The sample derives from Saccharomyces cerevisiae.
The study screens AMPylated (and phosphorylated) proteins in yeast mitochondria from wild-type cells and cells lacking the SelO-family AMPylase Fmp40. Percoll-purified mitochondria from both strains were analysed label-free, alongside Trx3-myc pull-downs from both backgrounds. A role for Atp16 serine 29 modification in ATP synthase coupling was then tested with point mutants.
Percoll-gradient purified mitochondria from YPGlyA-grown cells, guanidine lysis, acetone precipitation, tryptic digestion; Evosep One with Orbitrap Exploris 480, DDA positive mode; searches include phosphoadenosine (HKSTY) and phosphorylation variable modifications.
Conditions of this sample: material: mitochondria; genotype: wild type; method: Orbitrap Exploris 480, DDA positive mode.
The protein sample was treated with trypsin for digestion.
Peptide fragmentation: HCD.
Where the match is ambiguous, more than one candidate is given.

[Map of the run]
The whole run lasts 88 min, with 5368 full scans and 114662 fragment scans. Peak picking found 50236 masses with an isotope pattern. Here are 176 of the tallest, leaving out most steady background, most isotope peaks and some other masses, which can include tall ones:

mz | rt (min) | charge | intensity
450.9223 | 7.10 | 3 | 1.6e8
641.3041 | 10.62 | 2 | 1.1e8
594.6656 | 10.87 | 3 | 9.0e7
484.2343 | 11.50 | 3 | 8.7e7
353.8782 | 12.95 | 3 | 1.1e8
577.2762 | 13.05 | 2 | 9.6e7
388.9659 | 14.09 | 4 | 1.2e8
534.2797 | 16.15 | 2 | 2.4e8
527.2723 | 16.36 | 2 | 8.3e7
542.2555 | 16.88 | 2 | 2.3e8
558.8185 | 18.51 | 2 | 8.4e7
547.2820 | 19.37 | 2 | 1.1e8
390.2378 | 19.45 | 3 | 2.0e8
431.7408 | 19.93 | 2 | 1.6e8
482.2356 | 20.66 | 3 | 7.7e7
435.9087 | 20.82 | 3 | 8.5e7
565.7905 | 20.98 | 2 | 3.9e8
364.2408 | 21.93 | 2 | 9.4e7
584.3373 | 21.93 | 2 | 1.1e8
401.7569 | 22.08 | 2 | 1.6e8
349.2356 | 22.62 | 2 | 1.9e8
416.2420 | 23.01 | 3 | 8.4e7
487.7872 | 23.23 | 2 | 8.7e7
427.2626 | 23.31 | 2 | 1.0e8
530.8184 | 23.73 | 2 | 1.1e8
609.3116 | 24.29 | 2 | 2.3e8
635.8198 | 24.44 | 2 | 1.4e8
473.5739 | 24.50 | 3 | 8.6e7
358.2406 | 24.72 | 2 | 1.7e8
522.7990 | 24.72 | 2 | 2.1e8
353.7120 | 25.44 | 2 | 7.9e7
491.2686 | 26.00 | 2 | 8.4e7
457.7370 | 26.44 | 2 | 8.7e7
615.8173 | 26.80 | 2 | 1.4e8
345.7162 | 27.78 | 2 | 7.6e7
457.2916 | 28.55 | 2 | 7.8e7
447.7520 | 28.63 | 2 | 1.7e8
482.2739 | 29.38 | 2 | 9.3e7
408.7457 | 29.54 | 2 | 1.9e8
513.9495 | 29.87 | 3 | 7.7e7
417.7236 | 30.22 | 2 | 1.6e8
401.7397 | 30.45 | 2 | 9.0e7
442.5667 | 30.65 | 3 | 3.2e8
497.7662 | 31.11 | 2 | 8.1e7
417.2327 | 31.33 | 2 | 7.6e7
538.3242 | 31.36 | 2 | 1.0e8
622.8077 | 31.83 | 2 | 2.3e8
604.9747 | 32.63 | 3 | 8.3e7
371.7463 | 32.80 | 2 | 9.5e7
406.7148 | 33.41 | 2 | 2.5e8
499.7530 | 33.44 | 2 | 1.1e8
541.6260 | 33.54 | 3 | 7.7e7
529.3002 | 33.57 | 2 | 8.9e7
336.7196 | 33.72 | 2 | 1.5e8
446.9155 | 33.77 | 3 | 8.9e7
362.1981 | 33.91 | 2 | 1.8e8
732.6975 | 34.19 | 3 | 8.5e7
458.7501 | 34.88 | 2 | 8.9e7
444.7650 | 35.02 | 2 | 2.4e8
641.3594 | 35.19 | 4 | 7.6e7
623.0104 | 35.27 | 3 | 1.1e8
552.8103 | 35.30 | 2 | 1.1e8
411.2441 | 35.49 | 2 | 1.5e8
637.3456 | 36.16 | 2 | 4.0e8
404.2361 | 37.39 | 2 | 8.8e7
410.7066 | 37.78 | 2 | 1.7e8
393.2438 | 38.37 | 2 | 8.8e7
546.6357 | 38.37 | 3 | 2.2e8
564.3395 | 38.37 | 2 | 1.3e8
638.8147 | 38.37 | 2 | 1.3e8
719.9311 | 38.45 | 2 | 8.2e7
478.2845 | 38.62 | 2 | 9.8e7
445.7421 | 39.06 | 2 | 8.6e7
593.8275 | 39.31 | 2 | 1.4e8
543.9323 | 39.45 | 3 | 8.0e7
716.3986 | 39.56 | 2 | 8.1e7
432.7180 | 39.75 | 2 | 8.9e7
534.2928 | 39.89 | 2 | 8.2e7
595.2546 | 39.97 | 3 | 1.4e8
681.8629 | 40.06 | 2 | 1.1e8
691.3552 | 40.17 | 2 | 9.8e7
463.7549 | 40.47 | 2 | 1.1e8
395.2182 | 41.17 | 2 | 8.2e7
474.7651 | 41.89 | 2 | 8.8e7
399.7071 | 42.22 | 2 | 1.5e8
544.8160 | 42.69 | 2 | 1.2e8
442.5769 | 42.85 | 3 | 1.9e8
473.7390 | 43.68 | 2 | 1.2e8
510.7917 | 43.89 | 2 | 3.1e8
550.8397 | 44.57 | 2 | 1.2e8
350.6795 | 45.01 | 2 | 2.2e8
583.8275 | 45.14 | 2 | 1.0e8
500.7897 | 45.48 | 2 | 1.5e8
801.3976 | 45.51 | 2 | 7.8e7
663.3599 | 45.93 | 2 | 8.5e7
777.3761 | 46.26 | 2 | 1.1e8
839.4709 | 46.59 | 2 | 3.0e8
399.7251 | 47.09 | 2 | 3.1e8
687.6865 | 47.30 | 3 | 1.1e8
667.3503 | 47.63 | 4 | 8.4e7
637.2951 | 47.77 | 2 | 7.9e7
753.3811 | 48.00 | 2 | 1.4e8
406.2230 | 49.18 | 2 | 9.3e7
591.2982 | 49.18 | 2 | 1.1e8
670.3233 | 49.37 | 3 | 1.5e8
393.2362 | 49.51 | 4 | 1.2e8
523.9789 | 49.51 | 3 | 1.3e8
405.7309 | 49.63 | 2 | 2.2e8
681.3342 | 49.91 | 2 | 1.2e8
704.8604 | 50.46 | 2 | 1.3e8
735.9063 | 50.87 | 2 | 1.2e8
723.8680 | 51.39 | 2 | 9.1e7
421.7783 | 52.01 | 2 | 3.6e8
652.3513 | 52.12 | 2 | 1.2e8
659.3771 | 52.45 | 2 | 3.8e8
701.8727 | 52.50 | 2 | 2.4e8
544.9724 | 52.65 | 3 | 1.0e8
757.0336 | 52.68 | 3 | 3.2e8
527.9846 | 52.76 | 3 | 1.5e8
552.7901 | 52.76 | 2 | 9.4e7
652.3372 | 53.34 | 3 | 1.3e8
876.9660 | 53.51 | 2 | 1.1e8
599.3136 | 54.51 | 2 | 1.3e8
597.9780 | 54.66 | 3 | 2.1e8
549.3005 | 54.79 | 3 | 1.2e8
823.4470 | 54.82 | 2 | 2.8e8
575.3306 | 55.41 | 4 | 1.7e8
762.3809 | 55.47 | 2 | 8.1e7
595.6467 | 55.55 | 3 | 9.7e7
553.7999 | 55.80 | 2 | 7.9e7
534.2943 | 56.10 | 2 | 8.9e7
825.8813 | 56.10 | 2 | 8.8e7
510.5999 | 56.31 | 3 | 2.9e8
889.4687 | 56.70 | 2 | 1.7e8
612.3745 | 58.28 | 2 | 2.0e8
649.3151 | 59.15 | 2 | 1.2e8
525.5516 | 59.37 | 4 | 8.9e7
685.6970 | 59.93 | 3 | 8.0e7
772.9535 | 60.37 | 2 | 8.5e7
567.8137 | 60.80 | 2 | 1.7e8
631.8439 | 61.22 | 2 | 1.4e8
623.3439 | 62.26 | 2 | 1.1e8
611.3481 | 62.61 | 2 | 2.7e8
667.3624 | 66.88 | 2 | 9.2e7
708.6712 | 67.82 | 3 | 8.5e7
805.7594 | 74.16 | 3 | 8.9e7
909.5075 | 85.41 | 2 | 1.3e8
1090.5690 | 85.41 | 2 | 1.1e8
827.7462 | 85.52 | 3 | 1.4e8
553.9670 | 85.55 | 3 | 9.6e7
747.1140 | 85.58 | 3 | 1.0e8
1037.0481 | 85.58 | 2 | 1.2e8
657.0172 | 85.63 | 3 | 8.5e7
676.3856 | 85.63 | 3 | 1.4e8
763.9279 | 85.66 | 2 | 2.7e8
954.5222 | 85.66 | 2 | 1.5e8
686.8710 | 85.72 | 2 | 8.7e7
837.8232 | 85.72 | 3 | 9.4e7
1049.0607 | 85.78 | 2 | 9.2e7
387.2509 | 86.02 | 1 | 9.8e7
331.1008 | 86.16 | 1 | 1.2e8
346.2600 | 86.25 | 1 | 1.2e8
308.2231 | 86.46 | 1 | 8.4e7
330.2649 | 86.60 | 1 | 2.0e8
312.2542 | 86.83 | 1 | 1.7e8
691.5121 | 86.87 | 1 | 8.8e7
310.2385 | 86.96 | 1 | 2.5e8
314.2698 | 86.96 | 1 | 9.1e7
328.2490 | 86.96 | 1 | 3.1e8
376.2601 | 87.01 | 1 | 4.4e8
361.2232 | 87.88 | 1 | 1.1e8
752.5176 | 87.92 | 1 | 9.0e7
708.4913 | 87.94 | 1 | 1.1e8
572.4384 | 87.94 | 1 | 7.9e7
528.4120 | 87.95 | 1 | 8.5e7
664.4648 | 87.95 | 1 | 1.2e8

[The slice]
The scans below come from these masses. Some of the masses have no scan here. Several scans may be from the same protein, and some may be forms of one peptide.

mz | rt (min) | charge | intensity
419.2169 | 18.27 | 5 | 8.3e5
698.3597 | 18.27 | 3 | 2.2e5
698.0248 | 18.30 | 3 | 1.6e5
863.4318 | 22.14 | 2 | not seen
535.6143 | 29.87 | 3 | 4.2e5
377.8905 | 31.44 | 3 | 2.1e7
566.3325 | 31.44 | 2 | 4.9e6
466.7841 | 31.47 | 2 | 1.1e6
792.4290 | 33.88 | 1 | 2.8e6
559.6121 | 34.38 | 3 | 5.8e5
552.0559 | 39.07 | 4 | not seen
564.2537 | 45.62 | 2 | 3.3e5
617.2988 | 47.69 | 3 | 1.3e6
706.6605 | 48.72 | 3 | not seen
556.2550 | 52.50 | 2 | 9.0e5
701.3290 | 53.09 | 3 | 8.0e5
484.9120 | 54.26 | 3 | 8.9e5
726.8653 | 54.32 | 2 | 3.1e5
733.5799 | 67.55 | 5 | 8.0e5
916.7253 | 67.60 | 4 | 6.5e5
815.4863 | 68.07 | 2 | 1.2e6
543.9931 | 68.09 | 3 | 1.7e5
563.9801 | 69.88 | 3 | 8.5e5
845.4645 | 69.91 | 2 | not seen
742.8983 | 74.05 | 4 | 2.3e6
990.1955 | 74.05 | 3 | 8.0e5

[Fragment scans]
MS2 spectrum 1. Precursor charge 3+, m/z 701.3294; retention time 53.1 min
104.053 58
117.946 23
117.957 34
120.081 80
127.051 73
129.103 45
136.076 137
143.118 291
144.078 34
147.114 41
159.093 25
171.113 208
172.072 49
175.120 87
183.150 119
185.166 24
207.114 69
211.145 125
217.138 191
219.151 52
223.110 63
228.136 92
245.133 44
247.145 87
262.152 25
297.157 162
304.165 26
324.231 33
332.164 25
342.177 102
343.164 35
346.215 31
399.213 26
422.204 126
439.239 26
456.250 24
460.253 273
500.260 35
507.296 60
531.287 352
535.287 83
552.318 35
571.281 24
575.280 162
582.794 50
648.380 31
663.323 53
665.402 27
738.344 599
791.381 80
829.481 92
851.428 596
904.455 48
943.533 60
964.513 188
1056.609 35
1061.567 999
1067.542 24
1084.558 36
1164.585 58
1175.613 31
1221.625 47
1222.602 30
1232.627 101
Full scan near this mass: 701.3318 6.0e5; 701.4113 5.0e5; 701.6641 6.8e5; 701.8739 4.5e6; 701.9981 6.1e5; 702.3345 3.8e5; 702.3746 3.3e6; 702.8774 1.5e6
What each peak is: 104.05 (immonium M) | 120.08 (immonium F) | 136.08 (immonium Y) | 175.12 (y1) | 217.14 (a2) | 245.13 (b2) | 262.15 (y2) | 304.17 (a3) | 332.16 (b3) | 399.21 (y3) | 500.26 (y4) | 582.79 (y9(2+)) | 663.32 (y5) | 791.38 (y6) | 904.46 (y7) | 1067.54 (y8) | 1164.59 (y9) | 1221.63 (y10)
Potential peptides:
  MLSFEGDTGPYLQYTHSR 0.99
From: Arginine--tRNA ligase, mitochondrial (MSR1, P38714)
Probably mixed in: GLGNPLLYDGVER (2+), giving 171.11 (b2) | 228.14 (b3) | 342.18 (b4) | 460.25 (y4) | 552.32 (b6) | 575.28 (y5) | 665.40 (b7) | 738.34 (y6) | 851.43 (y7) | 964.51 (y8) | 1061.57 (y9) | 1175.61 (y10) | 1232.63 (y11)

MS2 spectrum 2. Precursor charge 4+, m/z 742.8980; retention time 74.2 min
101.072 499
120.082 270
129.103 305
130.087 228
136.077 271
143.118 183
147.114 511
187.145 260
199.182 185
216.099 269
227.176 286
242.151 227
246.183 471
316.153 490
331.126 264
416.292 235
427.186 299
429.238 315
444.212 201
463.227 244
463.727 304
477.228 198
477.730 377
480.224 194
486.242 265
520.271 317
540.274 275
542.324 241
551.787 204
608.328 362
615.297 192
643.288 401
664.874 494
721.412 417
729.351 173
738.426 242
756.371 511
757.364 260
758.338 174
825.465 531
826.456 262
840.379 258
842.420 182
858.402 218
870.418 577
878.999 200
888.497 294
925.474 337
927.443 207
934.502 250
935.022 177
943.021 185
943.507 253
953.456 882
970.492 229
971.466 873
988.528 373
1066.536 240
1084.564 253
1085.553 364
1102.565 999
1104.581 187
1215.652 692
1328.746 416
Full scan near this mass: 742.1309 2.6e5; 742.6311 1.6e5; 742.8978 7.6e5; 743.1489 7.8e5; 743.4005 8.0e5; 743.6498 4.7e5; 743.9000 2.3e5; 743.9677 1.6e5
What each peak is: 101.07 (immonium Q) | 129.10 (y1-H2O) | 130.09 (y1-NH3) | 136.08 (immonium Y) | 147.11 (y1) | 199.18 (LL-CO internal) | 216.10 (NT internal) | 227.18 (LL internal) | 242.15 (LQ internal) | 246.18 (y2) | 316.15 (SDL internal) | 331.13 (QSD internal) | 416.29 (y4) | 429.24 (SDLL internal) | 444.21 (LQSD internal) | 477.23 (b8-H2O(2+)) | 477.73 (b8-NH3(2+)) | 480.22 (b4) | 486.24 (b8(2+)) | 551.79 (y10(2+)) | 608.33 (y11(2+)) | 615.30 (a5) | 643.29 (b5) | 664.87 (y12(2+)) | 721.41 (y13(2+)) | 738.43 (y7) | 756.37 (b6) | 825.47 (y8) | 826.46 (y15-H2O(2+)) | 842.42 (a7) | 870.42 (b7) | 879.00 (y16(2+)) | 934.50 (y17-NH3(2+)) | 943.02 (y17(2+)) | 953.46 (b8-H2O) | 971.47 (b8) | 988.53 (y9) | 1066.54 (b9-H2O) | 1084.56 (y10-H2O) | 1085.55 (y10-NH3) | 1102.57 (y10) | 1215.65 (y11) | 1328.75 (y12)
Potential peptides:
  LNDHYLNTLQSDLLLINYSHNAAVVK 0.99
From: Large ribosomal subunit protein uL5m (MRPL7, P36519)

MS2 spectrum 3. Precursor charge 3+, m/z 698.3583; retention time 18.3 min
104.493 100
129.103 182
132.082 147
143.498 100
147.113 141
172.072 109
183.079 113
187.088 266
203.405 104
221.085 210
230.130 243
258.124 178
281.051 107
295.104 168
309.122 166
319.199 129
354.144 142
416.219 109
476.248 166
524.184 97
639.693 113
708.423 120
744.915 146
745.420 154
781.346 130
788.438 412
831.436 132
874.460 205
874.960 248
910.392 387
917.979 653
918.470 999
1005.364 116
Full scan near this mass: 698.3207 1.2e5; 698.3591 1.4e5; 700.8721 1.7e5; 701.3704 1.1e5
What each peak is: 230.13 (a2) | 258.12 (b2) | 708.42 (y6) | 744.92 (y12(2+)) | 745.42 (y12(2+) isotope) | 788.44 (y13(2+)) | 874.46 (y15(2+)) | 874.96 (y15(2+) isotope) | 917.98 (y16(2+))
Potential peptides:
  AWSGDSPYHLNRPPKNPR as its M+1 isotope 0.90
From: Large ribosomal subunit protein uL5m (MRPL7, P36519)

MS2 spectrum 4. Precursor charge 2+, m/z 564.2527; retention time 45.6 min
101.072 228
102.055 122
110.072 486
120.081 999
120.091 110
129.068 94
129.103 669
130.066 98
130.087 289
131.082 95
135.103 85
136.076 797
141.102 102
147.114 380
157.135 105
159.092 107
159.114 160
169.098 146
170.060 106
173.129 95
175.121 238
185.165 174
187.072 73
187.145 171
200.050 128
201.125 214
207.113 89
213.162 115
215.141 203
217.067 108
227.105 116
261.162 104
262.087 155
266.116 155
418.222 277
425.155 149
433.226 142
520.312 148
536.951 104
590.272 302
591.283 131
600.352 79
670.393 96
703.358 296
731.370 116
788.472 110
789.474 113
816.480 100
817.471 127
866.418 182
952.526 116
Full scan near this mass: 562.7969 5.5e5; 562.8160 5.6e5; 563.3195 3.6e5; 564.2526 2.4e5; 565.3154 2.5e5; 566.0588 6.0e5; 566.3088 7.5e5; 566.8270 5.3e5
What each peak is: 136.08 (immonium Y) | 159.09 (immonium W) | 175.12 (y1) | 262.09 (b2) | 418.22 (y3) | 425.16 (b3) | 590.27 (y5) | 703.36 (y6) | 866.42 (y7)
Potential peptides:
  M[+15.9949]NYLGDWGR 0.99
From: Arginine--tRNA ligase, mitochondrial (MSR1, P38714)

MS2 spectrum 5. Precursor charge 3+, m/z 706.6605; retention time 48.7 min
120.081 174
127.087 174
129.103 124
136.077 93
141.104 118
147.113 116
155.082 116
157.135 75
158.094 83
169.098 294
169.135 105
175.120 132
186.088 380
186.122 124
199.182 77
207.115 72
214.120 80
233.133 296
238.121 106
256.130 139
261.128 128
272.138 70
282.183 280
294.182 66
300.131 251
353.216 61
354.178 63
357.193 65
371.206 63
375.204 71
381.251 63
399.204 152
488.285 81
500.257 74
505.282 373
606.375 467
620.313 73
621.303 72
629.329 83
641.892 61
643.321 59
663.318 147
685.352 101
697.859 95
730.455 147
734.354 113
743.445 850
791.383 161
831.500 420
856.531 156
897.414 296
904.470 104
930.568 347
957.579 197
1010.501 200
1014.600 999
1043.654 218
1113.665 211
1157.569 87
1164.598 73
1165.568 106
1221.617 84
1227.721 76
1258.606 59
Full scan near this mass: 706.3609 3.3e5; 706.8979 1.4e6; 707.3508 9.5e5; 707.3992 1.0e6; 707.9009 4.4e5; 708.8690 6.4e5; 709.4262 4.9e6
Against scan 1, this peptide measures about 15.99 Da heavier. Recurring here: that scan's y1, y3, y4, y5, y6, y7, y9 and y10. Moved by the same mass: that scan's b2 to 261.13.
What each peak is: 120.08 (immonium F) | 136.08 (immonium Y) | 158.09 (y1-NH3) | 175.12 (y1) | 233.13 (a2) | 261.13 (b2) | 399.20 (y3) | 500.26 (y4) | 663.32 (y5) | 791.38 (y6) | 904.47 (y7) | 1164.60 (y9) | 1221.62 (y10)
Potential peptides:
  M[+15.9949]LSFEGDTGPYLQYTHSR 0.99
From: Arginine--tRNA ligase, mitochondrial (MSR1, P38714)
Probably mixed in: GPTFIYNDPNFK (2+), giving 147.11 (y1) | 155.08 (b2) | 256.13 (b3) | 294.18 (y2) | 505.28 (y4) | 734.35 (y6) | 897.41 (y7) | 1010.50 (y8) | 1157.57 (y9)

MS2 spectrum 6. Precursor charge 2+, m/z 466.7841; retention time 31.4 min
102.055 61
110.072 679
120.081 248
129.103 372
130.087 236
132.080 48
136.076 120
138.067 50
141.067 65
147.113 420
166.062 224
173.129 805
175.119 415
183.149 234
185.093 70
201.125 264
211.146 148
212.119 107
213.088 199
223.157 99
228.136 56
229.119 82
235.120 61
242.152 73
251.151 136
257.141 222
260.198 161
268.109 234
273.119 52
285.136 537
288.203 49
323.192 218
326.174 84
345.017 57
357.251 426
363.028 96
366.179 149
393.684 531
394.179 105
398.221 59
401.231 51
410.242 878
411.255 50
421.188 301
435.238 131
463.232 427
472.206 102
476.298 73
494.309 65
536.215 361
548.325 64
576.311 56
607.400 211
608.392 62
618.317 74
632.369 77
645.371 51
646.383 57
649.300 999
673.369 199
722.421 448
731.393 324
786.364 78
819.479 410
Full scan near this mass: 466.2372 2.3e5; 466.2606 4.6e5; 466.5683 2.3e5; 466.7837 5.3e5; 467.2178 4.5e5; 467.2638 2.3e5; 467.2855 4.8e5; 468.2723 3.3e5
What each peak is: 110.07 (immonium H) | 129.10 (y1-H2O) | 130.09 (y1-NH3) | 147.11 (y1) | 183.15 (a2) | 211.15 (b2) | 260.20 (y2) | 326.17 (b3) | 357.25 (y3) | 366.18 (DIH internal) | 401.23 (y7-H2O(2+)) | 410.24 (y7(2+)) | 463.23 (PDIH internal) | 476.30 (y4-H2O) | 494.31 (y4) | 548.33 (a5) | 576.31 (b5) | 607.40 (y5) | 645.37 (a6) | 673.37 (b6) | 722.42 (y6) | 819.48 (y7)
Potential peptides:
  LPDIHPIK 0.99
From: Large ribosomal subunit protein uL5m (MRPL7, P36519)

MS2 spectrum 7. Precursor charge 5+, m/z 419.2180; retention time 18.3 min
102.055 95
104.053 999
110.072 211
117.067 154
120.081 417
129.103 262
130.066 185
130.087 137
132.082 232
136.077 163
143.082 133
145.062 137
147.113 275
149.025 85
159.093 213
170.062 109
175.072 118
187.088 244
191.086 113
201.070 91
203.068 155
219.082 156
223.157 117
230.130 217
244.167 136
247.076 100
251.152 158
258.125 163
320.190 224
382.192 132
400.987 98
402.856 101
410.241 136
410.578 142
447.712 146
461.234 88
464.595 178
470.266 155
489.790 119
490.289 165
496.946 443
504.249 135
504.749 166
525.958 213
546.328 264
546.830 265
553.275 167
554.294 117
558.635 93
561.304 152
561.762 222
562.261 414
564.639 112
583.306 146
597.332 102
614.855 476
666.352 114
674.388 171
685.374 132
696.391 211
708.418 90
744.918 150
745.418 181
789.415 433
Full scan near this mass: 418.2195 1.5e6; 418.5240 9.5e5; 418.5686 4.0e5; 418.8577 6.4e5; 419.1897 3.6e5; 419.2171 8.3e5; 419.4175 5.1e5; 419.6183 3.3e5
What each peak is: 110.07 (immonium H) | 136.08 (immonium Y) | 159.09 (immonium W) | 230.13 (a2) | 258.13 (b2) | 410.24 (y10(3+)) | 410.58 (y10(3+) isotope) | 464.60 (y11(3+)) | 489.79 (y8(2+)) | 496.95 (y12(3+)) | 525.96 (y13(3+)) | 546.33 (y9(2+)) | 546.83 (y9(2+) isotope) | 583.31 (y15(3+)) | 614.86 (y10(2+)) | 696.39 (y11(2+)) | 708.42 (y6) | 744.92 (y12(2+)) | 745.42 (y12(2+) isotope)
Potential peptides:
  AWSGDSPYHLNRPPKNPR 0.99
From: Large ribosomal subunit protein uL5m (MRPL7, P36519)

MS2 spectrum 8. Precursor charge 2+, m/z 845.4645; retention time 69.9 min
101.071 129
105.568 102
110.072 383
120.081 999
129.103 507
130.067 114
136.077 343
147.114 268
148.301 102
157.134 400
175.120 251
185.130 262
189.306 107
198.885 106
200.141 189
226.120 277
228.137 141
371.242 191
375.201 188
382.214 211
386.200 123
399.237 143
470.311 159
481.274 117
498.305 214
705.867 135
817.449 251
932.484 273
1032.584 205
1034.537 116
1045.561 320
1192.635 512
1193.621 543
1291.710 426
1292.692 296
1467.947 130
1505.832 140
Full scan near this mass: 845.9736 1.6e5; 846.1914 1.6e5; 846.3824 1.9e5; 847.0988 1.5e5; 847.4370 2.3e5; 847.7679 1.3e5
What each peak is: 120.08 (immonium F) | 175.12 (y1) | 371.24 (a4) | 375.20 (y3) | 382.21 (b4-NH3) | 399.24 (b4) | 470.31 (a5) | 481.27 (b5-NH3) | 498.31 (b5) | 817.45 (y7) | 932.48 (y8) | 1045.56 (y9) | 1192.64 (y10) | 1291.71 (y11)
Potential peptides:
  KGNVVFLDTILDEAR 0.99
From: Arginine--tRNA ligase, mitochondrial (MSR1, P38714)

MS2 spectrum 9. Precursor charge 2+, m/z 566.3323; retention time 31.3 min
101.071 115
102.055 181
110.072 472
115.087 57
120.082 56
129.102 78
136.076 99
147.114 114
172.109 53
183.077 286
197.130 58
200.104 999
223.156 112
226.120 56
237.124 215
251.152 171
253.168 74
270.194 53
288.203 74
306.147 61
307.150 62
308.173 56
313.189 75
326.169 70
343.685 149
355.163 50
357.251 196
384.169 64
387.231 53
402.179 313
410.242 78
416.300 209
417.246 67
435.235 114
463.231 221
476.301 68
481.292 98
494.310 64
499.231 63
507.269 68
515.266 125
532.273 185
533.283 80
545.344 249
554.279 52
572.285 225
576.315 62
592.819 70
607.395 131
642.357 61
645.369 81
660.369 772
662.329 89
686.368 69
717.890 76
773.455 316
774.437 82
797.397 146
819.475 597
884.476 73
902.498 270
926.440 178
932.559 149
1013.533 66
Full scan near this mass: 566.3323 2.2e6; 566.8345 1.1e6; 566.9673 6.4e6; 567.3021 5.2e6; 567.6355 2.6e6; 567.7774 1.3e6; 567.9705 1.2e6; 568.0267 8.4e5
Compared with scan 6, the neutral mass is about 199.10 Da heavier. The two peak together, so the shorter may have broken off the longer in the ion source. The peaks in common include scan 6's y1, y3, y4, y5 and y7. Moved by the same mass: that scan's b2 to 410.24 (b4 here).
What each peak is: 101.07 (immonium Q) | 110.07 (immonium H) | 129.10 (y1-H2O) | 147.11 (y1) | 172.11 (a2) | 183.08 (b2-NH3) | 200.10 (b2) | 313.19 (b3) | 357.25 (y3) | 410.24 (b4) | 463.23 (PDIH internal) | 476.30 (y4-H2O) | 494.31 (y4) | 607.40 (y5) | 819.48 (y7) | 932.56 (y8)
Potential peptides:
  AQLPDIHPIK 0.99
From: Large ribosomal subunit protein uL5m (MRPL7, P36519)
Probably mixed in: TYHLGPQEIDEIRK (3+), giving 402.18 (b3) | 416.30 (y3) | 515.27 (b4) | 545.34 (y4) | 572.29 (b5) | 660.37 (y5) | 773.46 (y6) | 797.40 (b7) | 902.50 (y7) | 926.44 (b8)

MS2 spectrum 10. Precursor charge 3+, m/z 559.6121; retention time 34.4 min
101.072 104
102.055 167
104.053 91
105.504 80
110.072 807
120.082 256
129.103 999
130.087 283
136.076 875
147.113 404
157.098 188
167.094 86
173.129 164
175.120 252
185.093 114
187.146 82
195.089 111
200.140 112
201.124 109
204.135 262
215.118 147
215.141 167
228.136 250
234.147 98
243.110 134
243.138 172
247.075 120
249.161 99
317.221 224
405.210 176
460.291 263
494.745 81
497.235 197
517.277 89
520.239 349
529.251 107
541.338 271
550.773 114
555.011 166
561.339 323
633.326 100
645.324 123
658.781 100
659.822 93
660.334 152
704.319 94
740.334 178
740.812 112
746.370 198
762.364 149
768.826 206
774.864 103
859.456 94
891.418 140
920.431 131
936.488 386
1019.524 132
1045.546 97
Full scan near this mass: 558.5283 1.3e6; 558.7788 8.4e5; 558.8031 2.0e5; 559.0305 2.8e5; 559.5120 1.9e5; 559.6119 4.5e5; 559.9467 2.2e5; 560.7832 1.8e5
What each peak is: 102.06 (immonium E) | 104.05 (immonium M) | 129.10 (y1-H2O) | 130.09 (y1-NH3) | 147.11 (y1) | 200.14 (a2) | 228.14 (b2) | 234.15 (y2) | 405.21 (y4) | 520.24 (y5) | 633.33 (y6) | 659.82 (y12(2+)) | 762.36 (y7) | 891.42 (y8) | 1019.52 (y9)
Potential peptides:
  INMDLAKEEIN[+0.9840]GNSK 0.98
From: Arginine--tRNA ligase, mitochondrial (MSR1, P38714)

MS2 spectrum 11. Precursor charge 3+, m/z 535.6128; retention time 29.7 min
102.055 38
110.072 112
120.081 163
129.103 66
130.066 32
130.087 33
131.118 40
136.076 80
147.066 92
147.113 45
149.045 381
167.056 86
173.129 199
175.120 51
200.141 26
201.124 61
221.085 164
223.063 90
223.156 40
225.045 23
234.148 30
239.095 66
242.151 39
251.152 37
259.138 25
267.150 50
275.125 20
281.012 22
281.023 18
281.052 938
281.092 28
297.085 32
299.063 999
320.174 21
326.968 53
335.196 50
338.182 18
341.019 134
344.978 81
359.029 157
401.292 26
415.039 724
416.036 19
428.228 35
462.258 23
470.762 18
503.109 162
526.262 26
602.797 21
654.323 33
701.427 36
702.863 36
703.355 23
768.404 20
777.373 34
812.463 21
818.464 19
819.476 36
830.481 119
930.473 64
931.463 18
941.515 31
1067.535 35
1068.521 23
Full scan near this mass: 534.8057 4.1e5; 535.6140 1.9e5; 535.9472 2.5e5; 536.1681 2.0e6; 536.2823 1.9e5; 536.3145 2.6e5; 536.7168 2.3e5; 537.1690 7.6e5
What each peak is: 110.07 (immonium H) | 136.08 (immonium Y) | 173.13 (a2) | 175.12 (y1) | 201.12 (b2) | 338.18 (b6(2+)) | 526.26 (y4) | 602.80 (y9(2+)) | 654.32 (y5) | 702.86 (y11(2+)) | 930.47 (y7) | 1067.54 (y8)
Potential peptides:
  SLSIHHYIQTYSR 0.90
From: Arginine--tRNA ligase, mitochondrial (MSR1, P38714)

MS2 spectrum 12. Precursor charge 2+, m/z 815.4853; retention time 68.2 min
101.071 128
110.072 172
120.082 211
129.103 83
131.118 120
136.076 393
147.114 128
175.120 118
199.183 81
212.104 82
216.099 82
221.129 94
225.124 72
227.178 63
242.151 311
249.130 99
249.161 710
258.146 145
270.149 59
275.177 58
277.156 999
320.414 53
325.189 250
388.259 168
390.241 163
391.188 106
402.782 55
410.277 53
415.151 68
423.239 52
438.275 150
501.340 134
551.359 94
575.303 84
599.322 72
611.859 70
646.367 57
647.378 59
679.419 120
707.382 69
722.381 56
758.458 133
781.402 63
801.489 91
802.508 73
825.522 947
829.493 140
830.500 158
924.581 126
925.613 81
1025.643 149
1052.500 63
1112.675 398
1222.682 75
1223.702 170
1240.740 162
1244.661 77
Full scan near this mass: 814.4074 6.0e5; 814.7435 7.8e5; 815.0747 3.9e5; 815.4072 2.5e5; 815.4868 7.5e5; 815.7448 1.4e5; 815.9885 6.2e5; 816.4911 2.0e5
What each peak is: 101.07 (immonium Q) | 129.10 (y1-H2O) | 136.08 (immonium Y) | 147.11 (y1) | 199.18 (LI-CO internal) | 212.10 (PN internal) | 216.10 (QS internal) | 227.18 (LI internal) | 242.15 (IQ internal) | 249.16 (a2) | 258.15 (y2-NH3) | 275.18 (y2) | 277.16 (b2) | 325.19 (PNI internal) | 388.26 (y3) | 390.24 (b3) | 438.28 (PNIL internal) | 501.34 (y4) | 551.36 (PNILL internal) | 611.86 (y11-H2O(2+)) | 679.42 (PNILLQ internal) | 825.52 (y7) | 1025.64 (y9) | 1112.68 (y10) | 1223.70 (y11-NH3) | 1240.74 (y11)
Potential peptides:
  YLIQSTVPNILLQK 0.99
From: Arginine--tRNA ligase, mitochondrial (MSR1, P38714)
Probably mixed in: FRDILLAPSDDFNTNFAIDEK (3+), giving 391.19 (y3) | 722.38 (y6) | 758.46 (b6) | 829.49 (b7)

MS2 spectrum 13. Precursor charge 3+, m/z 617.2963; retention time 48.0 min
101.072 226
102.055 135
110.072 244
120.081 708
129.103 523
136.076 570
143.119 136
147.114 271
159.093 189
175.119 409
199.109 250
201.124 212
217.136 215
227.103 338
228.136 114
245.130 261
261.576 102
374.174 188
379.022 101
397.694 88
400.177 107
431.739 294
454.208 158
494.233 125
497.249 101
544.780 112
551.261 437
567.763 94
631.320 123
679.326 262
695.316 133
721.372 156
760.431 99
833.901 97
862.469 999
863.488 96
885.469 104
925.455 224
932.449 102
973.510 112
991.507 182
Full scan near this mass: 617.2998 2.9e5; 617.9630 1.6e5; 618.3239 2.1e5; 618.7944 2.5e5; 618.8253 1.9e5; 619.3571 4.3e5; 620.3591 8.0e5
What each peak is: 101.07 (immonium Q) | 110.07 (immonium H) | 120.08 (immonium F) | 175.12 (y1) | 201.12 (a2) | 454.21 (y8-H2O(2+)) | 494.23 (b4) | 551.26 (y5) | 679.33 (y6) | 721.37 (b6) | 925.46 (b8)
Potential peptides:
  DLQHINFGM[+15.9949]VQGMSTR 0.80
  DLQHINFGMVQGM[+15.9949]STR 0.10
The doubt is over which residue is modified.
From: Arginine--tRNA ligase, mitochondrial (MSR1, P38714)

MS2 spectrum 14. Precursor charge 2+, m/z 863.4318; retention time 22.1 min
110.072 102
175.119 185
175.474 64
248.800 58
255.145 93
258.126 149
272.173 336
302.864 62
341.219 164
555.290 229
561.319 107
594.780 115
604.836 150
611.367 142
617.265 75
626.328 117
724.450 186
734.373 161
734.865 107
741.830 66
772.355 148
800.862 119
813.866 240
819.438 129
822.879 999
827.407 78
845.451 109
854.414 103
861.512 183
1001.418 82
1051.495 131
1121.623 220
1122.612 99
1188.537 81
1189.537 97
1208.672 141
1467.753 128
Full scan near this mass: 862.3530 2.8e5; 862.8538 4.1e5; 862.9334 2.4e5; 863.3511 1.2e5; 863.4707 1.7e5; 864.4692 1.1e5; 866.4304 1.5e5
What each peak is: 110.07 (immonium H) | 258.13 (b2) | 341.22 (y3) | 561.32 (y9(2+)) | 604.84 (y10(2+)) | 611.37 (y5) | 724.45 (y6) | 734.37 (y13(2+)) | 827.41 (y14(2+)) | 854.41 (p-NH3(2+)) | 861.51 (y7) | 1001.42 (b9) | 1121.62 (y9) | 1208.67 (y10) | 1467.75 (y13)
Potential peptides:
  AWSGDSPYHLNRPPK as its M+1 isotope 0.99
From: Large ribosomal subunit protein uL5m (MRPL7, P36519)

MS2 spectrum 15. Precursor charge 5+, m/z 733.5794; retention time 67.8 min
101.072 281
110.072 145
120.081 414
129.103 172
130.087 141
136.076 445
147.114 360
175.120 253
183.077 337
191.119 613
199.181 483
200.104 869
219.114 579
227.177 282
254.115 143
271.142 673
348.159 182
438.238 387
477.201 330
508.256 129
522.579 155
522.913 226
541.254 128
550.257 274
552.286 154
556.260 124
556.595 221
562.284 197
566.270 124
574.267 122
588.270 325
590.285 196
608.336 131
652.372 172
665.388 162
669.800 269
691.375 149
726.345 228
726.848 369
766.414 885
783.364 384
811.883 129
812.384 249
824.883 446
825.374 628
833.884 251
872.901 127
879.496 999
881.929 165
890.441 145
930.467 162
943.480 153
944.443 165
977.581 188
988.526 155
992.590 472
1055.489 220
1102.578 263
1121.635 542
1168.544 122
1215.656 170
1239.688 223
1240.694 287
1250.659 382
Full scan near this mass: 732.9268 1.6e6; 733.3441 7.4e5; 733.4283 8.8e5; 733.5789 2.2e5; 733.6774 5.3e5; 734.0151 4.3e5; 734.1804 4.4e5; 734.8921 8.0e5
Compared with scan 2, this peptide measures about 695.30 Da heavier. Shared peaks include that scan's y1, y9, y10, y11 and y11(2+). Moved by the same mass, divided by the ion's charge: that scan's b8(2+) to 833.88 (b14(2+) here).
What each peak is: 101.07 (immonium Q) | 110.07 (immonium H) | 129.10 (y1-H2O) | 130.09 (y1-NH3) | 136.08 (immonium Y) | 147.11 (y1) | 522.58 (b13(3+)) | 522.91 (b13(3+) isotope) | 556.26 (b14(3+)) | 556.60 (b14(3+) isotope) | 588.27 (b10(2+)) | 608.34 (y11(2+)) | 669.80 (b11(2+)) | 726.35 (b12(2+)) | 726.85 (b12(2+) isotope) | 783.36 (b13(2+)) | 824.88 (b14-H2O(2+)) | 825.37 (b14-NH3(2+)) | 833.88 (b14(2+)) | 881.93 (b15-NH3(2+)) | 890.44 (b15(2+)) | 988.53 (y9) | 1055.49 (b18(2+)) | 1102.58 (y10) | 1215.66 (y11)
Potential peptides:
  DTHADRLNDHYLNTLQSDLLLINYSHNAAVVK 0.90
From: Large ribosomal subunit protein uL5m (MRPL7, P36519)

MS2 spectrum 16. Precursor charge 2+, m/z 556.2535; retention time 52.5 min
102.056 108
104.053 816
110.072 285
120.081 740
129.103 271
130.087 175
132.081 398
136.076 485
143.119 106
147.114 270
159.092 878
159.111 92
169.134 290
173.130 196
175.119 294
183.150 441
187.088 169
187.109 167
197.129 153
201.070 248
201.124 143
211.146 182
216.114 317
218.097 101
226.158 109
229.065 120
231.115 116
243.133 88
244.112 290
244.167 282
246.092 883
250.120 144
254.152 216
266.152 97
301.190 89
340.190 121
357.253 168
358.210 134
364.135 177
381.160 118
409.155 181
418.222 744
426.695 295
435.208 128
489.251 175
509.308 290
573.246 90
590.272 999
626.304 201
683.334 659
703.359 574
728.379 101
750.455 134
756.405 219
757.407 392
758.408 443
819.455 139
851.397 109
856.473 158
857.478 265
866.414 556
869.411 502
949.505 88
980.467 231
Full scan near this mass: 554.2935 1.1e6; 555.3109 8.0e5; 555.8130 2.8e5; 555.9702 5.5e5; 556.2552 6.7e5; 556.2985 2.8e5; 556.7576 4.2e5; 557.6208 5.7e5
Compared with scan 4, this peptide measures about 16.00 Da lighter. Recurring here: that scan's y1, y3, y5, y6 and y7. Moved by the same mass: scan 4's b2 to 246.09, b3 to 409.16.
What each peak is: 104.05 (immonium M) | 136.08 (immonium Y) | 159.09 (immonium W) | 175.12 (y1) | 218.10 (a2) | 229.07 (b2-NH3) | 246.09 (b2) | 381.16 (a3) | 409.16 (b3) | 418.22 (y3) | 573.25 (y5-NH3) | 590.27 (y5) | 703.36 (y6) | 866.41 (y7) | 980.47 (y8)
Potential peptides:
  MNYLGDWGR 0.99
From: Arginine--tRNA ligase, mitochondrial (MSR1, P38714)

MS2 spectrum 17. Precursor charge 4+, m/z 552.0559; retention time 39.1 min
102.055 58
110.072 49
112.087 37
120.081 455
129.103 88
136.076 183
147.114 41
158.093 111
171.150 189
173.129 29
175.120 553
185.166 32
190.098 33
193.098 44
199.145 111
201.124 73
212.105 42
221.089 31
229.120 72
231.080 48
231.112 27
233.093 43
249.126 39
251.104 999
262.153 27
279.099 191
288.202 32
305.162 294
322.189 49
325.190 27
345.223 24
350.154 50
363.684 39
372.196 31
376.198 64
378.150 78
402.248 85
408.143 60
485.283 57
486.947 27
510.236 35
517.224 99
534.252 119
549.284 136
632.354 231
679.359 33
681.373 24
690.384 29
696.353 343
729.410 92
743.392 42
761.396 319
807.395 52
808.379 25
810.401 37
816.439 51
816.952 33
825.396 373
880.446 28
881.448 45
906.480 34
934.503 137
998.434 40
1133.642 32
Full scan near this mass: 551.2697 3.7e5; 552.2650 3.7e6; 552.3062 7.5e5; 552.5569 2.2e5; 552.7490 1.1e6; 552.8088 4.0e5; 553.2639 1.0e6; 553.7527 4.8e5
What each peak is: 102.06 (immonium E) | 110.07 (immonium H) | 112.09 (immonium R-NH3) | 120.08 (immonium F) | 158.09 (y1-NH3) | 171.15 (a2) | 175.12 (y1) | 199.15 (b2) | 288.20 (y2) | 325.19 (PNI internal) | 690.38 (y6) | 729.41 (y13(2+)) | 816.44 (y15(2+)) | 881.45 (y16-NH3(2+)) | 934.50 (y8) | 1133.64 (y10)
Potential peptides:
  VVVEFSSPNIAKPFHAGHLR 0.90
From: Arginine--tRNA ligase, mitochondrial (MSR1, P38714)
Probably mixed in: DYEFM[+15.9949]NIR (2+), giving 279.10 (b2) | 402.25 (y3) | 408.14 (b3) | 549.28 (y4) | 696.35 (y5) | 825.40 (y6)

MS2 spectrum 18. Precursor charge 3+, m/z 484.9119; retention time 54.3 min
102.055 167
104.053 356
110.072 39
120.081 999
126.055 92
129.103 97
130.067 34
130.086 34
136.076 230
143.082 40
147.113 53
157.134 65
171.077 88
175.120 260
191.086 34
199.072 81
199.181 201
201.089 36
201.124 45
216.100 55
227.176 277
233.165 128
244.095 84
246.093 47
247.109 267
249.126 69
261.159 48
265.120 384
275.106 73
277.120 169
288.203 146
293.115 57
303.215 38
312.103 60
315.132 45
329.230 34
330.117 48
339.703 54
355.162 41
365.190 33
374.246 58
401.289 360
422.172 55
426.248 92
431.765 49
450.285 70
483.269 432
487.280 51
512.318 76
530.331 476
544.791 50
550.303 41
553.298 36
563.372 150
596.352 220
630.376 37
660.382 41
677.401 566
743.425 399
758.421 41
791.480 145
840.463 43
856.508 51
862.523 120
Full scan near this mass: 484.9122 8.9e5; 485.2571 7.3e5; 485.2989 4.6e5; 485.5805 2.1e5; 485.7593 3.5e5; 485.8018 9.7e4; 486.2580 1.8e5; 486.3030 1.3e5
What each peak is: 102.06 (a1) | 104.05 (immonium M) | 120.08 (immonium F) | 129.10 (y1-H2O) | 130.09 (y1-NH3) | 147.11 (y1) | 199.07 (b2-H2O) | 303.22 (y2) | 315.13 (NEA internal) | 330.12 (b3-H2O) | 339.70 (y5(2+)) | 431.77 (y7(2+)) | 450.29 (y3) | 487.28 (y8-H2O(2+)) | 544.79 (y9-NH3(2+)) | 553.30 (y9(2+)) | 563.37 (y4) | 660.38 (y5-H2O) | 791.48 (y6) | 862.52 (y7)
Potential peptides:
  ESMNEALDIFRK 0.99
From: Arginine--tRNA ligase, mitochondrial (MSR1, P38714)
Probably mixed in: ILFIGPPGR (2+), giving 175.12 (y1) | 227.18 (b2) | 374.25 (b3) | 426.25 (y4) | 483.27 (y5) | 596.35 (y6) | 743.43 (y7) | 856.51 (y8)

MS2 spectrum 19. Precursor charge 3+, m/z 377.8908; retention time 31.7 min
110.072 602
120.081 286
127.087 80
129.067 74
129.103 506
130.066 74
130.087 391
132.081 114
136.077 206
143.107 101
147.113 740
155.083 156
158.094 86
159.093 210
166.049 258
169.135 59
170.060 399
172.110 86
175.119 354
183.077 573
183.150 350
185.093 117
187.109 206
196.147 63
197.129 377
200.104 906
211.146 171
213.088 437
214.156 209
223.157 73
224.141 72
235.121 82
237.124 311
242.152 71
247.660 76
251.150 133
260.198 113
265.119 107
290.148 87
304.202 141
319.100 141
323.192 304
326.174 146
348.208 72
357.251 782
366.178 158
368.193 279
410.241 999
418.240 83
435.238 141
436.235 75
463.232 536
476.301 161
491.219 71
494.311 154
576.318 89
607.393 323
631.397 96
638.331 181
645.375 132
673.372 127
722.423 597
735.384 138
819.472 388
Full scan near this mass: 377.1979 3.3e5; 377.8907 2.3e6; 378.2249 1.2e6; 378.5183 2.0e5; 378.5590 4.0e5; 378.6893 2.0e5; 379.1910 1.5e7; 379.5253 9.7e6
The same neutral mass as scan 9, in a different charge state and at about the same time. Recurring here: scan 9's b2, b4, y1, y3, y4, y5 and y7.
What each peak is: 110.07 (immonium H) | 129.10 (y1-H2O) | 130.09 (y1-NH3) | 147.11 (y1) | 172.11 (a2) | 183.08 (b2-NH3) | 183.15 (LP-CO internal) | 185.09 (PD-CO internal) | 200.10 (b2) | 211.15 (LP internal) | 213.09 (PD internal) | 214.16 (QL-CO internal) | 223.16 (IH-CO internal) | 235.12 (HP internal) | 242.15 (QL internal) | 247.66 (y4(2+)) | 251.15 (IH internal) | 260.20 (y2) | 304.20 (y5(2+)) | 326.17 (LPD internal) | 357.25 (y3) | 366.18 (DIH internal) | 410.24 (b4) | 463.23 (PDIH internal) | 476.30 (y4-H2O) | 494.31 (y4) | 607.39 (y5) | 673.37 (PDIHPI internal) | 722.42 (y6) | 819.47 (y7)
Potential peptides:
  AQLPDIHPIK 0.99
From: Large ribosomal subunit protein uL5m (MRPL7, P36519)

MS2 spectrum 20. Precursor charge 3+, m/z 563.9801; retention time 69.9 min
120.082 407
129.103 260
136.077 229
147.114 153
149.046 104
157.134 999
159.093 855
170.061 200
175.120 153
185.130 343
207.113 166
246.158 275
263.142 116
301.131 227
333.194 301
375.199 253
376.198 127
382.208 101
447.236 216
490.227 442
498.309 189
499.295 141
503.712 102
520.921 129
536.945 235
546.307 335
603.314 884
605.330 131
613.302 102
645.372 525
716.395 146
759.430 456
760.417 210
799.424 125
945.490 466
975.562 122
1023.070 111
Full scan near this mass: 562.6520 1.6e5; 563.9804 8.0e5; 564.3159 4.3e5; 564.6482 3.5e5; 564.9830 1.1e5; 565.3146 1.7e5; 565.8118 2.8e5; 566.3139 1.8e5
Same neutral mass as scan 8, at another charge and at about the same time. Shared peaks include that scan's b5, y1 and y3.
What each peak is: 120.08 (immonium F) | 175.12 (y1) | 246.16 (y2) | 375.20 (y3) | 382.21 (b4-NH3) | 490.23 (y4) | 498.31 (b5) | 603.31 (y5) | 645.37 (b6) | 716.40 (y6) | 799.42 (y7-H2O)
Potential peptides:
  KGNVVFLDTILDEAR 0.99
From: Arginine--tRNA ligase, mitochondrial (MSR1, P38714)

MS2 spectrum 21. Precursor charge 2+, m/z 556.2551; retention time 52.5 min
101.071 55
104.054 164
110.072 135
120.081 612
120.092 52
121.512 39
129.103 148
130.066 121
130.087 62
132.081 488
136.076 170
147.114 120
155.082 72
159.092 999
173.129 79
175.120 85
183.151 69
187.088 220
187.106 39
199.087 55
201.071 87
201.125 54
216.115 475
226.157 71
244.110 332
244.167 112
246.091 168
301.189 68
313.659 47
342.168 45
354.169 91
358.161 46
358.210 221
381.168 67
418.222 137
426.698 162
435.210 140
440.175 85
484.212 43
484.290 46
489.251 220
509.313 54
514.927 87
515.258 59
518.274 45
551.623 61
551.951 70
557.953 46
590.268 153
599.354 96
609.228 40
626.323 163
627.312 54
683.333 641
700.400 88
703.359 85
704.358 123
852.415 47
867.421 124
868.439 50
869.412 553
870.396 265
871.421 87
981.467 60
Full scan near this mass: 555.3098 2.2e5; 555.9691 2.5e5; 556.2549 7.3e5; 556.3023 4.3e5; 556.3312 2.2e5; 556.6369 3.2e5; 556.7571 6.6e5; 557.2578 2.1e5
Same precursor as scan 16 and at about the same time. Shared peaks include that scan's b2, y1, y3, y5 and y6.
What each peak is: 104.05 (immonium M) | 136.08 (immonium Y) | 159.09 (immonium W) | 175.12 (y1) | 246.09 (b2) | 381.17 (a3) | 418.22 (y3) | 590.27 (y5) | 703.36 (y6)
Potential peptides:
  MNYLGDWGR 0.99
From: Arginine--tRNA ligase, mitochondrial (MSR1, P38714)

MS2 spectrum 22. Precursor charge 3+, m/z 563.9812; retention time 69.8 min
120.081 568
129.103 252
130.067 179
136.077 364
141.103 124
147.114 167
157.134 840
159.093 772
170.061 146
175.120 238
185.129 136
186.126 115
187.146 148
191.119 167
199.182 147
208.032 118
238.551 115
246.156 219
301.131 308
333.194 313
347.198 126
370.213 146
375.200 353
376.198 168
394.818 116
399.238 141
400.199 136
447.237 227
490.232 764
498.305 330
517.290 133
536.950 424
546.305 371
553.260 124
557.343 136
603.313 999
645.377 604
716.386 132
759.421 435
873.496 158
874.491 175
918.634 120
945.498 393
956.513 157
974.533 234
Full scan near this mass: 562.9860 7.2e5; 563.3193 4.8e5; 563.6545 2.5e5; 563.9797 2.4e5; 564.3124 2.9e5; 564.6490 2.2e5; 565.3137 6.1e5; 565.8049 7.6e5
Same precursor as scan 20 and at about the same time. Recurring here: that scan's b5, b6, y1, y2, y3, y4, y5 and y6.
What each peak is: 120.08 (immonium F) | 175.12 (y1) | 186.13 (b2) | 191.12 (b4-H2O(2+)) | 246.16 (y2) | 370.21 (GNVV internal) | 375.20 (y3) | 399.24 (b4) | 490.23 (y4) | 498.31 (b5) | 603.31 (y5) | 645.38 (b6) | 716.39 (y6) | 873.50 (b8) | 956.51 (b9-H2O) | 974.53 (b9)
Potential peptides:
  KGNVVFLDTILDEAR 0.99
From: Arginine--tRNA ligase, mitochondrial (MSR1, P38714)

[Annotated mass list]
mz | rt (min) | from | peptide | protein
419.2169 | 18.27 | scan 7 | AWSGDSPYHLNRPPKNPR | MRPL7
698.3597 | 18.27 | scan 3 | AWSGDSPYHLNRPPKNPR as its M+1 isotope | MRPL7
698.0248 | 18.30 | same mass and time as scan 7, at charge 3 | AWSGDSPYHLNRPPKNPR | MRPL7
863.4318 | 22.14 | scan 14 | AWSGDSPYHLNRPPK as its M+1 isotope | MRPL7
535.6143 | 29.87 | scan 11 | SLSIHHYIQTYSR | MSR1
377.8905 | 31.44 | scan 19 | AQLPDIHPIK | MRPL7
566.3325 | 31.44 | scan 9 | AQLPDIHPIK | MRPL7
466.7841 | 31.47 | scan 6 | LPDIHPIK | MRPL7
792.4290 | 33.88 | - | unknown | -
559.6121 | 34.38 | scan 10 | INMDLAKEEIN[+0.9840]GNSK | MSR1
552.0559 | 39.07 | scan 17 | VVVEFSSPNIAKPFHAGHLR | MSR1
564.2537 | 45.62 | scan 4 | M[+15.9949]NYLGDWGR | MSR1
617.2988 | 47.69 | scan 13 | DLQHINFGM[+15.9949]VQGMSTR (site uncertain) | MSR1
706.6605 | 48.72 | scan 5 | M[+15.9949]LSFEGDTGPYLQYTHSR | MSR1
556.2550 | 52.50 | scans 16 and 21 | MNYLGDWGR | MSR1
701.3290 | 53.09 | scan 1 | MLSFEGDTGPYLQYTHSR | MSR1
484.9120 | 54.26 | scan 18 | ESMNEALDIFRK | MSR1
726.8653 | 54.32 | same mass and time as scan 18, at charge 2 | ESMNEALDIFRK | MSR1
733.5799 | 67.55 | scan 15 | DTHADRLNDHYLNTLQSDLLLINYSHNAAVVK | MRPL7
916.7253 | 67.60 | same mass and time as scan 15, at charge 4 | DTHADRLNDHYLNTLQSDLLLINYSHNAAVVK | MRPL7
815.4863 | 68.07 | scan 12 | YLIQSTVPNILLQK | MSR1
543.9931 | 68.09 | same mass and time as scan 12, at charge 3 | YLIQSTVPNILLQK | MSR1
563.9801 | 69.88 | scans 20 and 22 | KGNVVFLDTILDEAR | MSR1
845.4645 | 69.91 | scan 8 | KGNVVFLDTILDEAR | MSR1
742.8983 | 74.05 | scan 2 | LNDHYLNTLQSDLLLINYSHNAAVVK | MRPL7
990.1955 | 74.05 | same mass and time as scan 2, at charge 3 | LNDHYLNTLQSDLLLINYSHNAAVVK | MRPL7

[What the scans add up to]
- Scans 1, 4, 5, 8, 10, 11, 12, 13, 16, 17, 18, 20, 21 and 22: 9 peptides of Arginine--tRNA ligase, mitochondrial (MSR1, P38714). These scans cover residues 154-167, 181-200, 222-230, 263-277, 307-319, 336-347, 432-462 and 514-531 of its 643 residues.
- Scans 2, 3, 6, 7, 9, 14, 15 and 19: 6 peptides of Large ribosomal subunit protein uL5m (MRPL7, P36519). These scans cover residues 63-94, 100-117 and 121-130 of its 292 residues.